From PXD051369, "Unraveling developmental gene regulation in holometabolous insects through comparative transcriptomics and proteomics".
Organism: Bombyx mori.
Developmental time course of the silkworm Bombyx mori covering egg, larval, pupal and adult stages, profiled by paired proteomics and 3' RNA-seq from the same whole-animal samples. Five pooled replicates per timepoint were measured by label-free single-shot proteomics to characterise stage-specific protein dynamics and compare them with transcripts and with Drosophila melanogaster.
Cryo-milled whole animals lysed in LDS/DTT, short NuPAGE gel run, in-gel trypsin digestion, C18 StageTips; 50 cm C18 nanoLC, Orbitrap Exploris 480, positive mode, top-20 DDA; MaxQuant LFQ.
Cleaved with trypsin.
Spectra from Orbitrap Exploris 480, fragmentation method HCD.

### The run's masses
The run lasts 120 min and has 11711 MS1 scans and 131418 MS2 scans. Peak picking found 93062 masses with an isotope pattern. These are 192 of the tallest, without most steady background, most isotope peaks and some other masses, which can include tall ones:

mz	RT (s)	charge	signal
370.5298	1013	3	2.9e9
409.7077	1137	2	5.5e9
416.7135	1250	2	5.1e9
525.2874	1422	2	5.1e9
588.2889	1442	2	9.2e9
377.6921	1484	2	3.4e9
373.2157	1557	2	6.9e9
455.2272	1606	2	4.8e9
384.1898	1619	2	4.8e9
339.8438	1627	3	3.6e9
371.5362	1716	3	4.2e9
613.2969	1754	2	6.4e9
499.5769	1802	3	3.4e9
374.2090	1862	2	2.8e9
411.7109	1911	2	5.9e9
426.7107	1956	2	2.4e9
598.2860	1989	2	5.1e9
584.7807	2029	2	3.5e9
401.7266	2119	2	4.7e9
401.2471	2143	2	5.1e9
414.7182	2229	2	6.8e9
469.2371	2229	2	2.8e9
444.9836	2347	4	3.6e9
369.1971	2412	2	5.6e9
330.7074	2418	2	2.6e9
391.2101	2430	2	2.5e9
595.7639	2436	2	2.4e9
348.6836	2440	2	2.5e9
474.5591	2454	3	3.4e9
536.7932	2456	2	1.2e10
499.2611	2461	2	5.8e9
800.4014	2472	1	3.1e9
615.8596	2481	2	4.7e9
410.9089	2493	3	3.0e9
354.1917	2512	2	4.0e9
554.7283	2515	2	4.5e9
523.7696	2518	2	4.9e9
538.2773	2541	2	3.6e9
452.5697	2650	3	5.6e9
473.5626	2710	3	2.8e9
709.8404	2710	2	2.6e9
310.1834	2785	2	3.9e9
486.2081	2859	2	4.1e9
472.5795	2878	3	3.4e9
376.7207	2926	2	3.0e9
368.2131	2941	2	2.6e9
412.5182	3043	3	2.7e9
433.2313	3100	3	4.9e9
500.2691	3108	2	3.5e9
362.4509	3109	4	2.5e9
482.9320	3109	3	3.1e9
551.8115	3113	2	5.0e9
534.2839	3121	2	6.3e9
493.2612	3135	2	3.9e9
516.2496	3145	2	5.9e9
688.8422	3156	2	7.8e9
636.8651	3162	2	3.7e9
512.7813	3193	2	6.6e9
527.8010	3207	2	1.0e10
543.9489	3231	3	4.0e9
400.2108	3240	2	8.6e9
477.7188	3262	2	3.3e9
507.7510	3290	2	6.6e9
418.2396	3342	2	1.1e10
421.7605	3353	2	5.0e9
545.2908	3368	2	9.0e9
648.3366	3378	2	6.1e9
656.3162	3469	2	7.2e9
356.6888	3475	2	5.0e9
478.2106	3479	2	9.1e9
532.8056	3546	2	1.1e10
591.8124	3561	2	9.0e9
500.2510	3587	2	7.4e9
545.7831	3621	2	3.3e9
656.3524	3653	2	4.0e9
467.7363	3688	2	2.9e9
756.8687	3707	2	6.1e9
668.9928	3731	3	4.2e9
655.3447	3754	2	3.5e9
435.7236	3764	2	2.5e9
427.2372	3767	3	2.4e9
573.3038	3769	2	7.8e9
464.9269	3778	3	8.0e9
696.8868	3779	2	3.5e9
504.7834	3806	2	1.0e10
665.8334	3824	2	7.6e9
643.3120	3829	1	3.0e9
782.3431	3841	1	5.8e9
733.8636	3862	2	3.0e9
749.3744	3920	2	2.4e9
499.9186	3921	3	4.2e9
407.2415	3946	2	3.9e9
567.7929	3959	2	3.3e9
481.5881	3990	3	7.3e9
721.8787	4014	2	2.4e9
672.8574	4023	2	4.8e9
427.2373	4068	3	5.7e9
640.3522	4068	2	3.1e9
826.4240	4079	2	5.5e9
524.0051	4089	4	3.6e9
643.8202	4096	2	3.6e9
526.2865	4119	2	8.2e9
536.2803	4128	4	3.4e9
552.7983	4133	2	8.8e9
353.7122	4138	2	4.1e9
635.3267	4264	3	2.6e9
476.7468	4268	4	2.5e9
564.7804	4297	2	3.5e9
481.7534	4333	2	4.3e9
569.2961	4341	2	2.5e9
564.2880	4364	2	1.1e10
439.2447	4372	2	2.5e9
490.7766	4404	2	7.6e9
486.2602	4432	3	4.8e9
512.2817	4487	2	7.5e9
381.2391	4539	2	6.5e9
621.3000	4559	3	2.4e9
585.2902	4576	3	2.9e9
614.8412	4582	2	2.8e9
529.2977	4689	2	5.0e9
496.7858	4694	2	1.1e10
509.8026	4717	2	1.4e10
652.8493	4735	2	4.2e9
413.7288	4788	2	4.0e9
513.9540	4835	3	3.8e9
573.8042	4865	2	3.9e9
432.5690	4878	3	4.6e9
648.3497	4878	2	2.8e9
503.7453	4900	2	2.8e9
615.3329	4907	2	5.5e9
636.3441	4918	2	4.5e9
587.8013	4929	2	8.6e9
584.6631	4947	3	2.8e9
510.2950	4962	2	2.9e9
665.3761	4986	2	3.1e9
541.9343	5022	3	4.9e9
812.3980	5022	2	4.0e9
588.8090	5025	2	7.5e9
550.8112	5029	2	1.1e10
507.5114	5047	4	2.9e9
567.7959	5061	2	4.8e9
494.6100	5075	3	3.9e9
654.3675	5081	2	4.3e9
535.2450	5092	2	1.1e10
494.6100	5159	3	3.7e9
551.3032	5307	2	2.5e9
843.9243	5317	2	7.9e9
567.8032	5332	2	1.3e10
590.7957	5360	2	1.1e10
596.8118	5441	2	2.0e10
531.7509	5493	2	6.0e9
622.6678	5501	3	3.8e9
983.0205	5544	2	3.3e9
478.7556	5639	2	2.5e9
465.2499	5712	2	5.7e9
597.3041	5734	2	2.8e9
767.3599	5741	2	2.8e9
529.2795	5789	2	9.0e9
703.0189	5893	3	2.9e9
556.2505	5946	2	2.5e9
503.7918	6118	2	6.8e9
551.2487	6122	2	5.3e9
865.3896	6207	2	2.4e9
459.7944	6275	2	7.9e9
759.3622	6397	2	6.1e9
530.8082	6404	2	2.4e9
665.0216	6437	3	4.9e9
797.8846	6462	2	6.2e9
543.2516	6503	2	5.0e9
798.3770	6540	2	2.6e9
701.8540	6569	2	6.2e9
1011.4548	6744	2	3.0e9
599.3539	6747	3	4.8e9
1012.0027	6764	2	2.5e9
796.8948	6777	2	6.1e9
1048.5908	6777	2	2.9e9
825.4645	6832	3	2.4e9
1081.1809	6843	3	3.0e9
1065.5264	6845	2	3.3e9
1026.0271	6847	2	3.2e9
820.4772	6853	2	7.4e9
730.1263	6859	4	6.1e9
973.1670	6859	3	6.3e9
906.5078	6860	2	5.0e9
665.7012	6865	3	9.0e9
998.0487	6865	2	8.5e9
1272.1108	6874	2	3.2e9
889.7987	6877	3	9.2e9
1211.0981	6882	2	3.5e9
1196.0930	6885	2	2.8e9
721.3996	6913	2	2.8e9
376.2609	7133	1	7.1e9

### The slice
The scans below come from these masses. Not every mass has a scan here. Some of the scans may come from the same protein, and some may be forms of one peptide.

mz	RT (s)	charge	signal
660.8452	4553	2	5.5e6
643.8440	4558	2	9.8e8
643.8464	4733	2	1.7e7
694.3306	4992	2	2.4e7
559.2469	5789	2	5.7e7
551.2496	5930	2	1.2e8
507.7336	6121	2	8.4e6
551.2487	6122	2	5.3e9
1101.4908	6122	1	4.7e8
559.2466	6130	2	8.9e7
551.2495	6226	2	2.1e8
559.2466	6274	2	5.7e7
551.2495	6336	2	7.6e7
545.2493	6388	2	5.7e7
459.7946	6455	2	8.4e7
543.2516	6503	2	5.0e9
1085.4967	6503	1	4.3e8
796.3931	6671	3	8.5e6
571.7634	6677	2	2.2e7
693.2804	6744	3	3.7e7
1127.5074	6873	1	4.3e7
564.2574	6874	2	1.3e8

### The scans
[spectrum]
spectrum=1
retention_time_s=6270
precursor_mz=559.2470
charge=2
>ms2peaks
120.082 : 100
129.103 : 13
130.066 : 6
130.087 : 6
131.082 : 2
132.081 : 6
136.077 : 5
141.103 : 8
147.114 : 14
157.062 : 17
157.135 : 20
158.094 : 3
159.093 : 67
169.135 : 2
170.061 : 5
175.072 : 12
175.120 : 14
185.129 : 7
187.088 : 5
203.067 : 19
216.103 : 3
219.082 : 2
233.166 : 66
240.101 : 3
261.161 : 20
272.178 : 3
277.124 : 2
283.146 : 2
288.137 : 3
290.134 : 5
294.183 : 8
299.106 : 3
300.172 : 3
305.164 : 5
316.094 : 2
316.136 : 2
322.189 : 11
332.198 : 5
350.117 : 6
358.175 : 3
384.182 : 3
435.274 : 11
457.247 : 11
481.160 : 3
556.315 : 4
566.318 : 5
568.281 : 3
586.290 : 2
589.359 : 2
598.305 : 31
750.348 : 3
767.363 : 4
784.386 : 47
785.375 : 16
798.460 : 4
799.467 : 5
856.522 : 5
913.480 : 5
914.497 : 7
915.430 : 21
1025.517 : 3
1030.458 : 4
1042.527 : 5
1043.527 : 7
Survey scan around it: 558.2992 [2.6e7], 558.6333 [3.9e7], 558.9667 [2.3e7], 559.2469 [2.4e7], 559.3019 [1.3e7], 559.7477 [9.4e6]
Peaks accounted for: imm. F 120.08; y1-NH3 158.09; imm. W 159.09; a2 175.07; y1 175.12; b2 203.07; internal IF-CO 233.17; internal IF 261.16; y4-NH3++ 283.15; y2-NH3 305.16; y2 322.19; internal W[Oxidation]M[Oxidation] 350.12; y5-NH3++ 384.18; y3 435.27; internal MW[Oxidation]M[Oxidation] 481.16; y5-NH3 767.36; y5 784.39; y6 915.43; y7 1030.46
Possible sequences:
  SDMW[Oxidation]M[Oxidation]IFR 90%
  SDM[Oxidation]WM[Oxidation]IFR 10%
Same sequence; the site is what is uncertain.
From: Vitellogenin (VG, Q27309)

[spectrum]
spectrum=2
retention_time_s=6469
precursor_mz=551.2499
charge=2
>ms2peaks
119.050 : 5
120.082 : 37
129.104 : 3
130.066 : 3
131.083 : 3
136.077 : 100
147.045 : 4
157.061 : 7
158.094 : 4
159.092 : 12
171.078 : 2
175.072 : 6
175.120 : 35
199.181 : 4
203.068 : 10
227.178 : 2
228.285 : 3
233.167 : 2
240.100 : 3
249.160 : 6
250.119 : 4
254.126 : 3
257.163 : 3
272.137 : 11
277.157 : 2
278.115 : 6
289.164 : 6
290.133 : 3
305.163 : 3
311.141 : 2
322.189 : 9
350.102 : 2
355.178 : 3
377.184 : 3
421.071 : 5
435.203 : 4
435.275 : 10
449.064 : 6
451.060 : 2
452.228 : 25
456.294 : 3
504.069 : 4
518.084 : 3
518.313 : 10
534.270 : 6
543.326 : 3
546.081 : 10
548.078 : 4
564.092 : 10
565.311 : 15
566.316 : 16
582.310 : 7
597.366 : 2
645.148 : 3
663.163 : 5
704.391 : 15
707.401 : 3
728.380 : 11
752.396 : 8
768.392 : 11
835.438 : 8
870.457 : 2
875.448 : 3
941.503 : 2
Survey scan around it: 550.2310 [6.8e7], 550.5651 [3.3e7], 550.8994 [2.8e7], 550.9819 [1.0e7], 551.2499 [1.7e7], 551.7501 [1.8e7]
Against scan 1, the neutral mass is about 15.99 Da lighter. Shared peaks include that scan's b2, y1, y2 and y3.
Peaks accounted for: imm. F 120.08; y1-NH3 158.09; imm. W 159.09; a2 175.07; y1 175.12; b2 203.07; y2-NH3 305.16; y2 322.19; b3 350.10; y3 435.28; y4 566.32; y5 752.40; y6-CH4SO 835.44
Possible sequences:
  SDM[Oxidation]WMIFR 95%
From: Vitellogenin (VG, Q27309)

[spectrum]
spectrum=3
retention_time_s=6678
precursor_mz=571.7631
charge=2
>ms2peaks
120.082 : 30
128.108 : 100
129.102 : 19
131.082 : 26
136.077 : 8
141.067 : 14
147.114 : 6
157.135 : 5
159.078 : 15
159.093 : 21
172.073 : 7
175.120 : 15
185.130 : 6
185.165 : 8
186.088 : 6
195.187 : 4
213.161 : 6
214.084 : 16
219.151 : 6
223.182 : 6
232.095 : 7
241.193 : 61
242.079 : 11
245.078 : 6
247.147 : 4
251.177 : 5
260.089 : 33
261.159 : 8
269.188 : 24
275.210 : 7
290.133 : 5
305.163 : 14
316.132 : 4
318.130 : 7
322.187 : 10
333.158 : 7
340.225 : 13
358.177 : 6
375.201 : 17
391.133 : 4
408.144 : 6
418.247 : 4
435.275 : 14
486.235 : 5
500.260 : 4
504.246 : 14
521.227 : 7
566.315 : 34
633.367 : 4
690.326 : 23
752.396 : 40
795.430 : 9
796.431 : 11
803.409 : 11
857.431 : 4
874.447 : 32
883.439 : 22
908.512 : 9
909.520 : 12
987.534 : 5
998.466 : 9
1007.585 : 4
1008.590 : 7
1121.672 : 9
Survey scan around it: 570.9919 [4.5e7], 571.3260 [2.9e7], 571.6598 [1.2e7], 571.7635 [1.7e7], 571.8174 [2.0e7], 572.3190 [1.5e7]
Relative to scan 1, the neutral mass is about 25.03 Da heavier. Recurring here: scan 1's y1, y2 and y3.
Peaks accounted for: imm. F 120.08; imm. W 159.09; y1 175.12; a2 232.10; b2-H2O 242.08; b2 260.09; y2-NH3 305.16; y2 322.19; b3 391.13; y3-NH3 418.25; y3 435.28; y4 566.32; y5 752.40; y6 883.44; y7 998.47
Possible sequences:
  [Carbamidomethyl]-SDMWMIFR 85%
From: Vitellogenin (VG, Q27309)

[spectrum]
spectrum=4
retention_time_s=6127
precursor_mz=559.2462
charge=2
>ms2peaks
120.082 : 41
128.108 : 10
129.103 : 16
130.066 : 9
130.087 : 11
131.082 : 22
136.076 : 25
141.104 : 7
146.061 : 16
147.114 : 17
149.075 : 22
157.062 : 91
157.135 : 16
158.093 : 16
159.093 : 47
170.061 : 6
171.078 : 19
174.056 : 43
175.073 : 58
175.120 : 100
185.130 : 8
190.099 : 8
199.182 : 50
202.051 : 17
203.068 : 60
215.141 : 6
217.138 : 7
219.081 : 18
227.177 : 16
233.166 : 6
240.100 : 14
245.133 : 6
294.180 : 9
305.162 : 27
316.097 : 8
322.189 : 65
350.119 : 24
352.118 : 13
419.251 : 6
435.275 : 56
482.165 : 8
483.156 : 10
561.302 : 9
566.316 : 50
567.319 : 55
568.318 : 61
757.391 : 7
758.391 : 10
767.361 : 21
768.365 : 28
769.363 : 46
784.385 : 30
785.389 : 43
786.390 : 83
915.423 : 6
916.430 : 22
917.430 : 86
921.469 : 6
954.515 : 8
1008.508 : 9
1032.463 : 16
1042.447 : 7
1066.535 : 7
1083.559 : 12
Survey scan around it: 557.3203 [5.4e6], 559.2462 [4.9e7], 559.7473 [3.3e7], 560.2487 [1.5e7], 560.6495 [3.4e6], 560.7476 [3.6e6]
Compared with scan 3, the neutral mass is about 25.03 Da lighter. The peaks in common include that scan's y1, y2, y3 and y4.
Peaks accounted for: imm. F 120.08; y1-NH3 158.09; imm. W 159.09; a2 175.07; y1 175.12; b2 203.07; y2-NH3 305.16; b3-H2O 316.10; y2 322.19; y3 435.28; y4 566.32; y5-NH3 767.36; y5 784.39; y6 915.42
Possible sequences:
  SDMW[Dioxidation]MIFR 90%
From: Vitellogenin (VG, Q27309)

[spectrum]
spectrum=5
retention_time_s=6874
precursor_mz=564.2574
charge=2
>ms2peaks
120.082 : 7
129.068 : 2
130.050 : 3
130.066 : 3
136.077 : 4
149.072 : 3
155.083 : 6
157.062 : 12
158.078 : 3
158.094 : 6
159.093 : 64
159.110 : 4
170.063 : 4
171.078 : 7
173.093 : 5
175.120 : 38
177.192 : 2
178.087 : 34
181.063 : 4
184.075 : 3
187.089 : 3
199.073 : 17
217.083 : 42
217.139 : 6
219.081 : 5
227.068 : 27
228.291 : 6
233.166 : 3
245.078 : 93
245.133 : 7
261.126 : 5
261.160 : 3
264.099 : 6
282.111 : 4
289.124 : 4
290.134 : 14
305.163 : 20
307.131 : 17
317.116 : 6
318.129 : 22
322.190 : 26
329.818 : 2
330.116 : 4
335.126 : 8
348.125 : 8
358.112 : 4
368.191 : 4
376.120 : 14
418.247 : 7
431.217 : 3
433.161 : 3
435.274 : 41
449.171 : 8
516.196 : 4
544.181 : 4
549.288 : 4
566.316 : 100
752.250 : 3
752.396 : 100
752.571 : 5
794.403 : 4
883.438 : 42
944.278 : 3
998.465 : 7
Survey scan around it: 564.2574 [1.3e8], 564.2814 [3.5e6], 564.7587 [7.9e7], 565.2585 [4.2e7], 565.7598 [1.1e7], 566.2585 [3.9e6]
Against scan 3, this peptide measures about 15.01 Da lighter. Recurring here: that scan's y1, y2, y3, y4, y5, y6 and y7. Moved by the same mass: that scan's b2 to 245.08, b3 to 376.12.
Peaks accounted for: imm. F 120.08; b1 130.05; y1-NH3 158.09; imm. W 159.09; y1 175.12; a2 217.08; internal MI-CO 217.14; b2-H2O 227.07; internal IF-CO 233.17; b2 245.08; internal MI 245.13; internal IF 261.16; internal MW-CO 290.13; y2-NH3 305.16; internal MW 318.13; y2 322.19; a3 348.13; b3-H2O 358.11; y5-NH3++ 368.19; b3 376.12; y3-NH3 418.25; internal WMI 431.22; y3 435.27; internal MWM 449.17; y4-NH3 549.29; y4 566.32; y5 752.40; y6 883.44; y7 998.47
Possible sequences:
  [Acetyl]-SDMWMIFR 85%
From: Vitellogenin (VG, Q27309)

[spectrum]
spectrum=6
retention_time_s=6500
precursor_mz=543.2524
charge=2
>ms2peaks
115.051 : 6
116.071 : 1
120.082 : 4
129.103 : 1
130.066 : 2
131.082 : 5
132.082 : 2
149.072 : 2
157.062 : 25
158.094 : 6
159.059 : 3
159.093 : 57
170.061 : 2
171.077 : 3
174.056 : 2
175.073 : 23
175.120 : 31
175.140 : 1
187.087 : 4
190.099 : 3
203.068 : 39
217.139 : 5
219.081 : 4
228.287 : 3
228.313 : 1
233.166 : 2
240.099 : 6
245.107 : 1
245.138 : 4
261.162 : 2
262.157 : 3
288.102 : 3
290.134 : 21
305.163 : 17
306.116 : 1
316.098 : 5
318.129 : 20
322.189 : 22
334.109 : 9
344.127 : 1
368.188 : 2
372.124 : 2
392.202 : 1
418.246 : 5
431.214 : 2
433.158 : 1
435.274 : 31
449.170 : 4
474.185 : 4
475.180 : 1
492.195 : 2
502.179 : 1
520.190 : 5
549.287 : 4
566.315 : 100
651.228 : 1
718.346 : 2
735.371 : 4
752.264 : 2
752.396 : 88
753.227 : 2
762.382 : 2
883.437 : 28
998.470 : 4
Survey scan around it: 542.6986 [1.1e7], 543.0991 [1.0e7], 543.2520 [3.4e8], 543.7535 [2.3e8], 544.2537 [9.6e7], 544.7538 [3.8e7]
Relative to scan 3, this peptide measures about 57.02 Da lighter. Recurring here: scan 3's y1, y2, y3, y4, y5, y6 and y7. Moved by the same mass: scan 3's b2 to 203.07, b3 to 334.11.
Peaks accounted for: imm. F 120.08; y1-NH3 158.09; imm. W 159.09; a2 175.07; y1 175.12; b2 203.07; internal IF-CO 233.17; internal IF 261.16; internal MW-CO 290.13; y2-NH3 305.16; a3 306.12; b3-H2O 316.10; internal MW 318.13; y2 322.19; b3 334.11; y5-NH3++ 368.19; internal MIF 392.20; y3-NH3 418.25; internal WMI 431.21; internal DMW 433.16; y3 435.27; internal MWM 449.17; a4 492.20; b4-H2O 502.18; b4 520.19; y4-NH3 549.29; y4 566.32; b5 651.23; y5-NH3 735.37; y5 752.40; y6 883.44; y7 998.47
Possible sequences:
  SDMWMIFR 99%
From: Vitellogenin (VG, Q27309)

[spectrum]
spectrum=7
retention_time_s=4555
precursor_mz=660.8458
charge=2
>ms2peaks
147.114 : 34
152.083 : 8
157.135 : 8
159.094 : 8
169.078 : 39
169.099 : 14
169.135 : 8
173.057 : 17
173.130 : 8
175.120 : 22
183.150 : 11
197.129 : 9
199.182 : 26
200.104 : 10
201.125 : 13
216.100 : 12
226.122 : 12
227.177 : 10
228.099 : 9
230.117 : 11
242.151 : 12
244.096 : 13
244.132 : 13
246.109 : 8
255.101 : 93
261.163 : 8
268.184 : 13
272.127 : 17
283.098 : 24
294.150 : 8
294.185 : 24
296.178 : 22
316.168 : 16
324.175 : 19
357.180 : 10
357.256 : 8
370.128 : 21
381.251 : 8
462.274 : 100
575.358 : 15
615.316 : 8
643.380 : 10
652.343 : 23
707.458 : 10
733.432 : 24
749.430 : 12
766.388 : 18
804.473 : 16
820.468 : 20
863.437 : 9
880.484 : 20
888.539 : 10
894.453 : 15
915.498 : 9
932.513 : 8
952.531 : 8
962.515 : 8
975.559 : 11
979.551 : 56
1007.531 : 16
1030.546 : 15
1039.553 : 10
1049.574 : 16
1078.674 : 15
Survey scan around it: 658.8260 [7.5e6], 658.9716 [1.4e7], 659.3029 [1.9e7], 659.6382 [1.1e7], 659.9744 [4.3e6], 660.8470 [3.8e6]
Peaks accounted for: no ion series assigned
Possible sequences: unknown

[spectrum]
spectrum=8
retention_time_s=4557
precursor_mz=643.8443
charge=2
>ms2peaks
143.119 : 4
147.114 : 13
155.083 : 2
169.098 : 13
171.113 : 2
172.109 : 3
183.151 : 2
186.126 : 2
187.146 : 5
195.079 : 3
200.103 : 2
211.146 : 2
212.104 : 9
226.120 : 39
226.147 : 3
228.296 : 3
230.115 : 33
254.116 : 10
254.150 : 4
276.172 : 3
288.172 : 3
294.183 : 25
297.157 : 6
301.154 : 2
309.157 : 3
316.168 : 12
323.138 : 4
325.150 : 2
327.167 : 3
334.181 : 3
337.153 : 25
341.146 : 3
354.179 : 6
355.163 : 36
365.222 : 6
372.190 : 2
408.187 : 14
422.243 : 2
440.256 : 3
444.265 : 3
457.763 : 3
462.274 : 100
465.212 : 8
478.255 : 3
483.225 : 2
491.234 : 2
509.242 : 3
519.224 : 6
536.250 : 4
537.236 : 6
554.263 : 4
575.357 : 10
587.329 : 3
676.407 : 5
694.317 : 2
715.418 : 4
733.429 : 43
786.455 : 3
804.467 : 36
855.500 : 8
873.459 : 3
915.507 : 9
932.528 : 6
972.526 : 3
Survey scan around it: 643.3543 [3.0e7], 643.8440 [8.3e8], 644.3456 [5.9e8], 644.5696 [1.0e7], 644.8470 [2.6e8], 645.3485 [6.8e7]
Peaks accounted for: y1 147.11; internal PA 169.10; internal QA-CO 172.11; internal LP-CO 183.15; internal QA 200.10; internal LP 211.15; internal TQ-H2O 212.10; a3 226.12; internal TQ 230.12; b3 254.12; y2-H2O 276.17; y2 294.18; internal TQA 301.15; internal PAF 316.17; a4 327.17; b4-H2O 337.15; b4 355.16; y3 365.22; y4-H2O 444.27; y9-H2O++ 457.76; y4 462.27; b5-H2O 465.21; b5 483.23; b6-H2O 536.25; b6-NH3 537.24; b6 554.26; y5 575.36; y6 676.41; b8-H2O 694.32; y7-H2O 715.42; y7 733.43; y8-H2O 786.46; y8 804.47; y9-NH3 915.51; y9 932.53
Possible sequences:
  D[Dehydrated]GVTQAGTLPAFK 80%
  DGVT[Dehydrated]QAGTLPAFK 5%
Same sequence; the site is what is uncertain.
From: Vitellogenin (VG, Q27309)

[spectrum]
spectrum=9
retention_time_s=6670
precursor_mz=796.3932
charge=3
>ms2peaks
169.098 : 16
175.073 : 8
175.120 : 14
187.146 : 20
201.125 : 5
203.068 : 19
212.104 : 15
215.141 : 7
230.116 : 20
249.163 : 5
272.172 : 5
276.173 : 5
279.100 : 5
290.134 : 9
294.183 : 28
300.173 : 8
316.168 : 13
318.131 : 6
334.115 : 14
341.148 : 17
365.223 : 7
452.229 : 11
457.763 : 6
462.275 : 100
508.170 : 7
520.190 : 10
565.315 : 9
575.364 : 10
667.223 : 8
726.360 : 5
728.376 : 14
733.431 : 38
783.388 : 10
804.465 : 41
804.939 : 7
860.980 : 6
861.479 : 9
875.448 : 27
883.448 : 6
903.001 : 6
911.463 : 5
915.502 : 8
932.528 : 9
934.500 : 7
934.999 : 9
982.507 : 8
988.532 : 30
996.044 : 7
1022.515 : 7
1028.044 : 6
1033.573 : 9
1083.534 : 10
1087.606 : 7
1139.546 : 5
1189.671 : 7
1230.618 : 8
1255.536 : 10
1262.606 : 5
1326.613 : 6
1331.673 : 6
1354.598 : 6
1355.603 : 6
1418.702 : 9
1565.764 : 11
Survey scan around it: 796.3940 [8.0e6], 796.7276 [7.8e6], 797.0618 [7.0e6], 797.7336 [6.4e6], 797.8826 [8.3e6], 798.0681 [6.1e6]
Relative to scan 6, this peptide measures about 1301.67 Da heavier. The peaks in common include that scan's b2, b3 and b4.
Peaks accounted for: internal PA 169.10; a2 175.07; internal TL-CO 187.15; internal VT 201.13; b2 203.07; internal TQ-H2O 212.10; internal TL 215.14; internal TQ 230.12; y2-H2O 276.17; internal MW-CO 290.13; y2 294.18; internal PAF 316.17; internal MW 318.13; b3 334.12; y3 365.22; y9-H2O++ 457.76; y4 462.28; b4 520.19; y5 575.36; b5 667.22; y7 733.43; y8 804.47; y16++ 860.98; y16++ isotope 861.48; y9-NH3 915.50; y9 932.53; y17++ 934.50; y17++ isotope 935.00; y10 1033.57; y12 1189.67; b10 1255.54; a11 1326.61; b11 1354.60; b11 isotope 1355.60
Possible sequences:
  SDMWM[Oxidation]IFRDGVTQAGTLPAFK 99%
From: Vitellogenin (VG, Q27309)

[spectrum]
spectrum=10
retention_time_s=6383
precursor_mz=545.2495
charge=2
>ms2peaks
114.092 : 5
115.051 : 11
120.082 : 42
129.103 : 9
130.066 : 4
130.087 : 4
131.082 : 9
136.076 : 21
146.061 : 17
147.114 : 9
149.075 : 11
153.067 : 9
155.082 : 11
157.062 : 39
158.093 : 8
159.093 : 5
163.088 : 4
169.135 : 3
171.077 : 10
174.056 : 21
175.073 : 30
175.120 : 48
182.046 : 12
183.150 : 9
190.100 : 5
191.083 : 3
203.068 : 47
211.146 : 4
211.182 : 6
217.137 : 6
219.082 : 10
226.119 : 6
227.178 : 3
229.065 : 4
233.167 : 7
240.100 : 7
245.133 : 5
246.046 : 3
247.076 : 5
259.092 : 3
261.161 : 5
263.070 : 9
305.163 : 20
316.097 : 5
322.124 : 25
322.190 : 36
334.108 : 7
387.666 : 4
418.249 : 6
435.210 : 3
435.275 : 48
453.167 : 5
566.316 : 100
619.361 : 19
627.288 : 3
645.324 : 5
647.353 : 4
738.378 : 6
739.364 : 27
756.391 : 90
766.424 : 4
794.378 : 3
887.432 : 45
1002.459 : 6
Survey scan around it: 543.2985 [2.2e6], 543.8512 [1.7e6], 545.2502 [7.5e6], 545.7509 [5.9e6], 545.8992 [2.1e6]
Against scan 6, the neutral mass is about 3.99 Da heavier. Recurring here: that scan's b2, b3, y1, y2, y3 and y4. Moved by the same mass: that scan's y5 to 756.39, y6 to 887.43, y7 to 1002.46.
Peaks accounted for: imm. F 120.08; y1-NH3 158.09; imm. W 159.09; a2 175.07; y1 175.12; b2 203.07; internal MI-CO 217.14; internal DM-CO 219.08; internal IF-CO 233.17; internal MI 245.13; internal DM 247.08; internal IF 261.16; y2-NH3 305.16; b3-H2O 316.10; internal MW[Trp->Kynurenin] 322.12; y2 322.19; b3 334.11; y3-NH3 418.25; internal W[Trp->Kynurenin]MI 435.21; y3 435.28; internal MW[Trp->Kynurenin]M 453.17; y4 566.32; y5-NH3 739.36; y5 756.39; y6 887.43; y7 1002.46
Possible sequences:
  SDMW[Trp->Kynurenin]MIFR 90%
From: Vitellogenin (VG, Q27309)

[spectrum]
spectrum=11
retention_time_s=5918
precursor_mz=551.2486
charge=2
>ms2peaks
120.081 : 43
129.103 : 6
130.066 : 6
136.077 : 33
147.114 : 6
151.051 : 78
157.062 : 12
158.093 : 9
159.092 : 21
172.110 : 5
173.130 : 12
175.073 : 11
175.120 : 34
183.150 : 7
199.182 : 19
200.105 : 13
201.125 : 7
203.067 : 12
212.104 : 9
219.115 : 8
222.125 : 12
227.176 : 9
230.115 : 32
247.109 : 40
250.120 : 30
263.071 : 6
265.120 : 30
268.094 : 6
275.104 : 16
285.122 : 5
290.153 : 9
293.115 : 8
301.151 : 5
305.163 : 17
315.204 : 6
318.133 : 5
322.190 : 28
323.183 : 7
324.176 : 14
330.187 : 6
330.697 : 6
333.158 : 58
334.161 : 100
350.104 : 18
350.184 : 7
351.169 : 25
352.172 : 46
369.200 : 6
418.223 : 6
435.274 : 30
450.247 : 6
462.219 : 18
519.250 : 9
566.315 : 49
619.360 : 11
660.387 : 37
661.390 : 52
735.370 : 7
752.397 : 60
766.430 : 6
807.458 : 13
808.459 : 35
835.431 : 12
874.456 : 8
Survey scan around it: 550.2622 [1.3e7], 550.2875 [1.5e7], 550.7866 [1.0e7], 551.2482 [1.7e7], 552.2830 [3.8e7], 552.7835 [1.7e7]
The same precursor as scan 2, but 9 min earlier. The peaks in common include scan 2's b2, b3, y1, y2, y3, y4 and y5.
Peaks accounted for: imm. F 120.08; y1-NH3 158.09; imm. W 159.09; a2 175.07; y1 175.12; b2 203.07; y2-NH3 305.16; y2 322.19; b3 350.10; y3 435.27; prec-CH4SO++ 519.25; y4 566.32; y5-NH3 735.37; y5 752.40; y6-CH4SO 835.43
Possible sequences:
  SDM[Oxidation]WMIFR 99%
From: Vitellogenin (VG, Q27309)

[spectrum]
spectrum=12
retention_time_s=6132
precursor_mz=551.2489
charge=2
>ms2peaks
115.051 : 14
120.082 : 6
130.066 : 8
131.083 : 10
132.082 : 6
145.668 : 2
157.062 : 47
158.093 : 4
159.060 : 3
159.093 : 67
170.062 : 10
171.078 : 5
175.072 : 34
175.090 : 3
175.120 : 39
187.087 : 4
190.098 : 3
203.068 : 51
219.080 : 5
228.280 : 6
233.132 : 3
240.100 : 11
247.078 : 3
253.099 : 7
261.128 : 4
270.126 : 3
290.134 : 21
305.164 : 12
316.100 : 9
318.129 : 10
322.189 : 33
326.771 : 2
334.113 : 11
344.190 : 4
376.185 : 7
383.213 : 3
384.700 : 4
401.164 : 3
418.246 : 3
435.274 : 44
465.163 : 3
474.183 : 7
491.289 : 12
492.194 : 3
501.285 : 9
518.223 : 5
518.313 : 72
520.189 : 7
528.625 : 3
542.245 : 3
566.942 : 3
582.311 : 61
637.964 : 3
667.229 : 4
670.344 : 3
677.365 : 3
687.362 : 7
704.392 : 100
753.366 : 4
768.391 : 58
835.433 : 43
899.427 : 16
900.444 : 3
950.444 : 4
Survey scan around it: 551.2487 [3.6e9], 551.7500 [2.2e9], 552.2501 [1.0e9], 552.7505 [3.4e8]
The same precursor as scan 11, but 4 min later. A modification may sit on another residue here, which would move the fragments between the two sites. The peaks in common include scan 11's b2, y1, y2 and y3.
Peaks accounted for: imm. F 120.08; y1-NH3 158.09; imm. W 159.09; a2 175.07; y1 175.12; b2 203.07; internal DM-CO 219.08; internal M[Oxidation]I-CO 233.13; internal DM 247.08; internal M[Oxidation]I 261.13; internal MW-CO 290.13; y2-NH3 305.16; b3-H2O 316.10; internal MW 318.13; y2 322.19; b3 334.11; y5-NH3++ 376.19; y5++ 384.70; y3-NH3 418.25; y3 435.27; internal MWM[Oxidation] 465.16; a4 492.19; y4-CH4SO 518.31; b4 520.19; prec-H2O++ 542.25; y4 582.31; b5 667.23; y5-CH4SO 704.39; y5 768.39; y6-CH4SO 835.43; y6 899.43
Possible sequences:
  SDMWM[Oxidation]IFR 99%
From: Vitellogenin (VG, Q27309)

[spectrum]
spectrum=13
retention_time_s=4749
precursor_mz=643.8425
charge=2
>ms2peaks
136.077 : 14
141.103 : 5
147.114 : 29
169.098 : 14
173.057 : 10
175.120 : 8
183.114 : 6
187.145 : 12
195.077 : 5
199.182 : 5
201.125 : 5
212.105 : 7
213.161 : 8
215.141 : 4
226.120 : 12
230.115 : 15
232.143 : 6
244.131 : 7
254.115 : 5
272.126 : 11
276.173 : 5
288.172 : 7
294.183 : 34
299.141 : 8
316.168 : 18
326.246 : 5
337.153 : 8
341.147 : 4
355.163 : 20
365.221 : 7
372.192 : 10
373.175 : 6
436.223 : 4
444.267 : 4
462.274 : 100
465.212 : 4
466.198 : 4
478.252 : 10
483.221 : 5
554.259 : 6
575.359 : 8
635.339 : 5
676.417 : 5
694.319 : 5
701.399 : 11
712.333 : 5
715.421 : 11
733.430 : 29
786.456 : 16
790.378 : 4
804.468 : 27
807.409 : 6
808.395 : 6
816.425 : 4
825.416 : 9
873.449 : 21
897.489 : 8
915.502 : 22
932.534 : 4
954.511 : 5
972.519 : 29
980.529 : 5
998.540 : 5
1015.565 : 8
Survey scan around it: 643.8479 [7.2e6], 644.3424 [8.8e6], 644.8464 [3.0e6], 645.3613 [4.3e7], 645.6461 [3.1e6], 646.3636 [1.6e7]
Compared with scan 9, this peptide measures about 1100.49 Da lighter. Recurring here: scan 9's y2, y3, y4, y5, y7, y8 and y9.
Peaks accounted for: internal PA-CO 141.10; y1 147.11; internal PA 169.10; b2 173.06; internal VT[Dehydrated] 183.11; internal TL-CO 187.15; internal T[Dehydrated]Q 212.11; internal TL 215.14; internal AGT 230.12; a3 244.13; b3-H2O 254.12; b3 272.13; y2-H2O 276.17; y2 294.18; internal PAF 316.17; b4-H2O 337.15; b4 355.16; y3 365.22; y4-H2O 444.27; y4 462.27; b5-H2O 465.21; b5-NH3 466.20; b5 483.22; b6 554.26; y5 575.36; b8-H2O 694.32; b8 712.33; y7-H2O 715.42; y7 733.43; y8-H2O 786.46; y8 804.47; b9-H2O 807.41; b9-NH3 808.40; b9 825.42; y9-NH3 915.50; y9 932.53; y10-NH3 998.54; y10 1015.57
Possible sequences:
  DGVT[Dehydrated]QAGTLPAFK 90%
From: Vitellogenin (VG, Q27309)

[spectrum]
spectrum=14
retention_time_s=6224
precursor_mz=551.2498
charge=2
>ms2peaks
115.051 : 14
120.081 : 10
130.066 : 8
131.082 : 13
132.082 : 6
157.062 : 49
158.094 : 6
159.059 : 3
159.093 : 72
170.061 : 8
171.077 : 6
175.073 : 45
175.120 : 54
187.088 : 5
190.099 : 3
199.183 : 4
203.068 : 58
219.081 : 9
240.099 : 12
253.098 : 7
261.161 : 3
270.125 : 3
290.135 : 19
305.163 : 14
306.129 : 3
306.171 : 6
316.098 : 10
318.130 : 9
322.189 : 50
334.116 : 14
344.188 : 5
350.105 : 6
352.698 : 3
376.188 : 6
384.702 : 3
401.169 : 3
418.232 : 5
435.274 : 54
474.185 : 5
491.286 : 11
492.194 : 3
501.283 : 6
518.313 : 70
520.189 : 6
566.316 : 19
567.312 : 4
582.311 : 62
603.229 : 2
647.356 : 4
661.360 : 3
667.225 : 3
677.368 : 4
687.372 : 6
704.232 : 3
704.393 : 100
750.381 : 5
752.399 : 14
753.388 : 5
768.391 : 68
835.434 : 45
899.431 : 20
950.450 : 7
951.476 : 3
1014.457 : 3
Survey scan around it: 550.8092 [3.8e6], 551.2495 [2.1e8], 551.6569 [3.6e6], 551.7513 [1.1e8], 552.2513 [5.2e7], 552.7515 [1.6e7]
Same precursor as scan 2, but 4 min earlier. A modification may sit on another residue here, which would move the fragments between the two sites. The peaks in common include scan 2's b2, y1, y2 and y3.
Peaks accounted for: imm. F 120.08; y1-NH3 158.09; imm. W 159.09; a2 175.07; y1 175.12; b2 203.07; internal IF 261.16; internal MW-CO 290.14; y2-NH3 305.16; b3-H2O 316.10; internal MW 318.13; y2 322.19; y5-CH4SO++ 352.70; y5-NH3++ 376.19; y5++ 384.70; y3 435.27; a4 492.19; y4-CH4SO 518.31; b4 520.19; y4 582.31; b5-CH4SO 603.23; b5 667.23; y5-CH4SO 704.39; y5 768.39; y6-CH4SO 835.43; y6 899.43; y7 1014.46
Possible sequences:
  SDMWM[Oxidation]IFR 99%
From: Vitellogenin (VG, Q27309)

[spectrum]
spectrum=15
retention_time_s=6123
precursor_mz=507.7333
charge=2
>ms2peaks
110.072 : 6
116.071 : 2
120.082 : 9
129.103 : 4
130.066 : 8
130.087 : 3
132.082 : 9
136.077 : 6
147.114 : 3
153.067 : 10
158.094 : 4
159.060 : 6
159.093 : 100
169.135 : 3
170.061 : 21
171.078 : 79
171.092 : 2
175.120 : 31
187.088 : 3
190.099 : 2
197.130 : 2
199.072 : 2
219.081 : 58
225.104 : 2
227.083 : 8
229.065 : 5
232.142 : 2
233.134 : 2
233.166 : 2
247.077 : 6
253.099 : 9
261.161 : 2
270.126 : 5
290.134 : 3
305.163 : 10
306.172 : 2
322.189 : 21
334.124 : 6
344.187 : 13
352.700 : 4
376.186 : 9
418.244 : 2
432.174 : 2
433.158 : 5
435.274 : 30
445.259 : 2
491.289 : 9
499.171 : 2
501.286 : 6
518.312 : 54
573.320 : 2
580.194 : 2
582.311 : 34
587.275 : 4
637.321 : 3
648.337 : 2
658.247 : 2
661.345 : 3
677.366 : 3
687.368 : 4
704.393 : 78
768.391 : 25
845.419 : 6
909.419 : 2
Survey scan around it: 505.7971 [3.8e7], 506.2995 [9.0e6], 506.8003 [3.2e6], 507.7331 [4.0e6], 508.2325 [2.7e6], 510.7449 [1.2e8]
Relative to scan 11, the neutral mass is about 87.03 Da lighter. Shared peaks include that scan's y1, y2 and y3.
Peaks accounted for: imm. F 120.08; y1-NH3 158.09; imm. W 159.09; y1 175.12; a2 219.08; b2-H2O 229.07; internal IF-CO 233.17; b2 247.08; internal IF 261.16; y2-NH3 305.16; y2 322.19; internal WM[Oxidation] 334.12; y5-NH3++ 376.19; y3-NH3 418.24; b3 433.16; y3 435.27; y4-CH4SO 518.31; b4 580.19; y4 582.31; y5-CH4SO 704.39; y5 768.39
Possible sequences:
  DMWM[Oxidation]IFR 99%
From: Vitellogenin (VG, Q27309)

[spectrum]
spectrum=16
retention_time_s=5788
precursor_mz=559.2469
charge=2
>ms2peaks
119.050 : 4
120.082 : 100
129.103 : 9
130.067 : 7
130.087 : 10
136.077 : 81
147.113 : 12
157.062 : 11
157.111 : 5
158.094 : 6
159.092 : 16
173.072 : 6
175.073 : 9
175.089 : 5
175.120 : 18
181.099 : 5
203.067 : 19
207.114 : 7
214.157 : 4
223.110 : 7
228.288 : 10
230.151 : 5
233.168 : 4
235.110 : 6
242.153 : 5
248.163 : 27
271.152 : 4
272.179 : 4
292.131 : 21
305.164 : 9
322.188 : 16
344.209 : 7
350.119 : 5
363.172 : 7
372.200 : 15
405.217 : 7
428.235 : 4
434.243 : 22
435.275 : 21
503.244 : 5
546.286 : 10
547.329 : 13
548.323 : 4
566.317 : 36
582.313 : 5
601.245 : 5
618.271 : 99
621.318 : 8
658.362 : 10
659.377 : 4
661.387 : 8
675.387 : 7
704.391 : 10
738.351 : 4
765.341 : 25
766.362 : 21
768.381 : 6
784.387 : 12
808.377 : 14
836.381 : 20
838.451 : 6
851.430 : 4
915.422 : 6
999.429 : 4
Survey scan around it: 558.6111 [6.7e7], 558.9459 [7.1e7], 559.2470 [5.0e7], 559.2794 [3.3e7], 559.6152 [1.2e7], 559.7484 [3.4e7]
Same precursor as scan 1, but 8 min earlier. A modification may sit on another residue here, which would move the fragments between the two sites. Recurring here: that scan's b2, y1, y2, y3 and y6.
Peaks accounted for: imm. F 120.08; y1-NH3 158.09; imm. W 159.09; a2 175.07; y1 175.12; b2 203.07; y2-NH3 305.16; y2 322.19; y3 435.28; y4 582.31; y5-CH4SO 704.39; y5 768.38; y6-CH4SO 851.43; y6 915.42
Possible sequences:
  SDM[Oxidation]WM[Oxidation]IFR 98%
From: Vitellogenin (VG, Q27309)

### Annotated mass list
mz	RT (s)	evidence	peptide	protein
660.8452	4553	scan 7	not assigned	-
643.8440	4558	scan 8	D[Dehydrated]GVTQAGTLPAFK (site uncertain)	VG
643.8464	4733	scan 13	DGVT[Dehydrated]QAGTLPAFK	VG
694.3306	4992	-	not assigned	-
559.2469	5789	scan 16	SDM[Oxidation]WM[Oxidation]IFR	VG
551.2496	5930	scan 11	SDM[Oxidation]WMIFR	VG
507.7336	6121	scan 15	DMWM[Oxidation]IFR	VG
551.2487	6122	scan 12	SDMWM[Oxidation]IFR	VG
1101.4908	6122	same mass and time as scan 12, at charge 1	SDMWM[Oxidation]IFR	VG
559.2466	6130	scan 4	SDMW[Dioxidation]MIFR	VG
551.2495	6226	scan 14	SDMWM[Oxidation]IFR	VG
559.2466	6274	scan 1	SDMW[Oxidation]M[Oxidation]IFR (site uncertain)	VG
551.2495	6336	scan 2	SDM[Oxidation]WMIFR	VG
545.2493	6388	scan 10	SDMW[Trp->Kynurenin]MIFR	VG
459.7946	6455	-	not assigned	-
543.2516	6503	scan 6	SDMWMIFR	VG
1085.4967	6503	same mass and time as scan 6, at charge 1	SDMWMIFR	VG
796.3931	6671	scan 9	SDMWM[Oxidation]IFRDGVTQAGTLPAFK	VG
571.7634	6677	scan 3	[Carbamidomethyl]-SDMWMIFR	VG
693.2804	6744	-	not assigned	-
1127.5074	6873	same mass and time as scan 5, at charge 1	[Acetyl]-SDMWMIFR	VG
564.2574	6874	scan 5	[Acetyl]-SDMWMIFR	VG

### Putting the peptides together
- Scans 1, 2, 3, 4, 5, 6, 8, 9, 10, 11, 12, 13, 14, 15 and 16: 4 peptides of Vitellogenin (VG, Q27309). These scans cover residues 495-515 of its 1782 residues.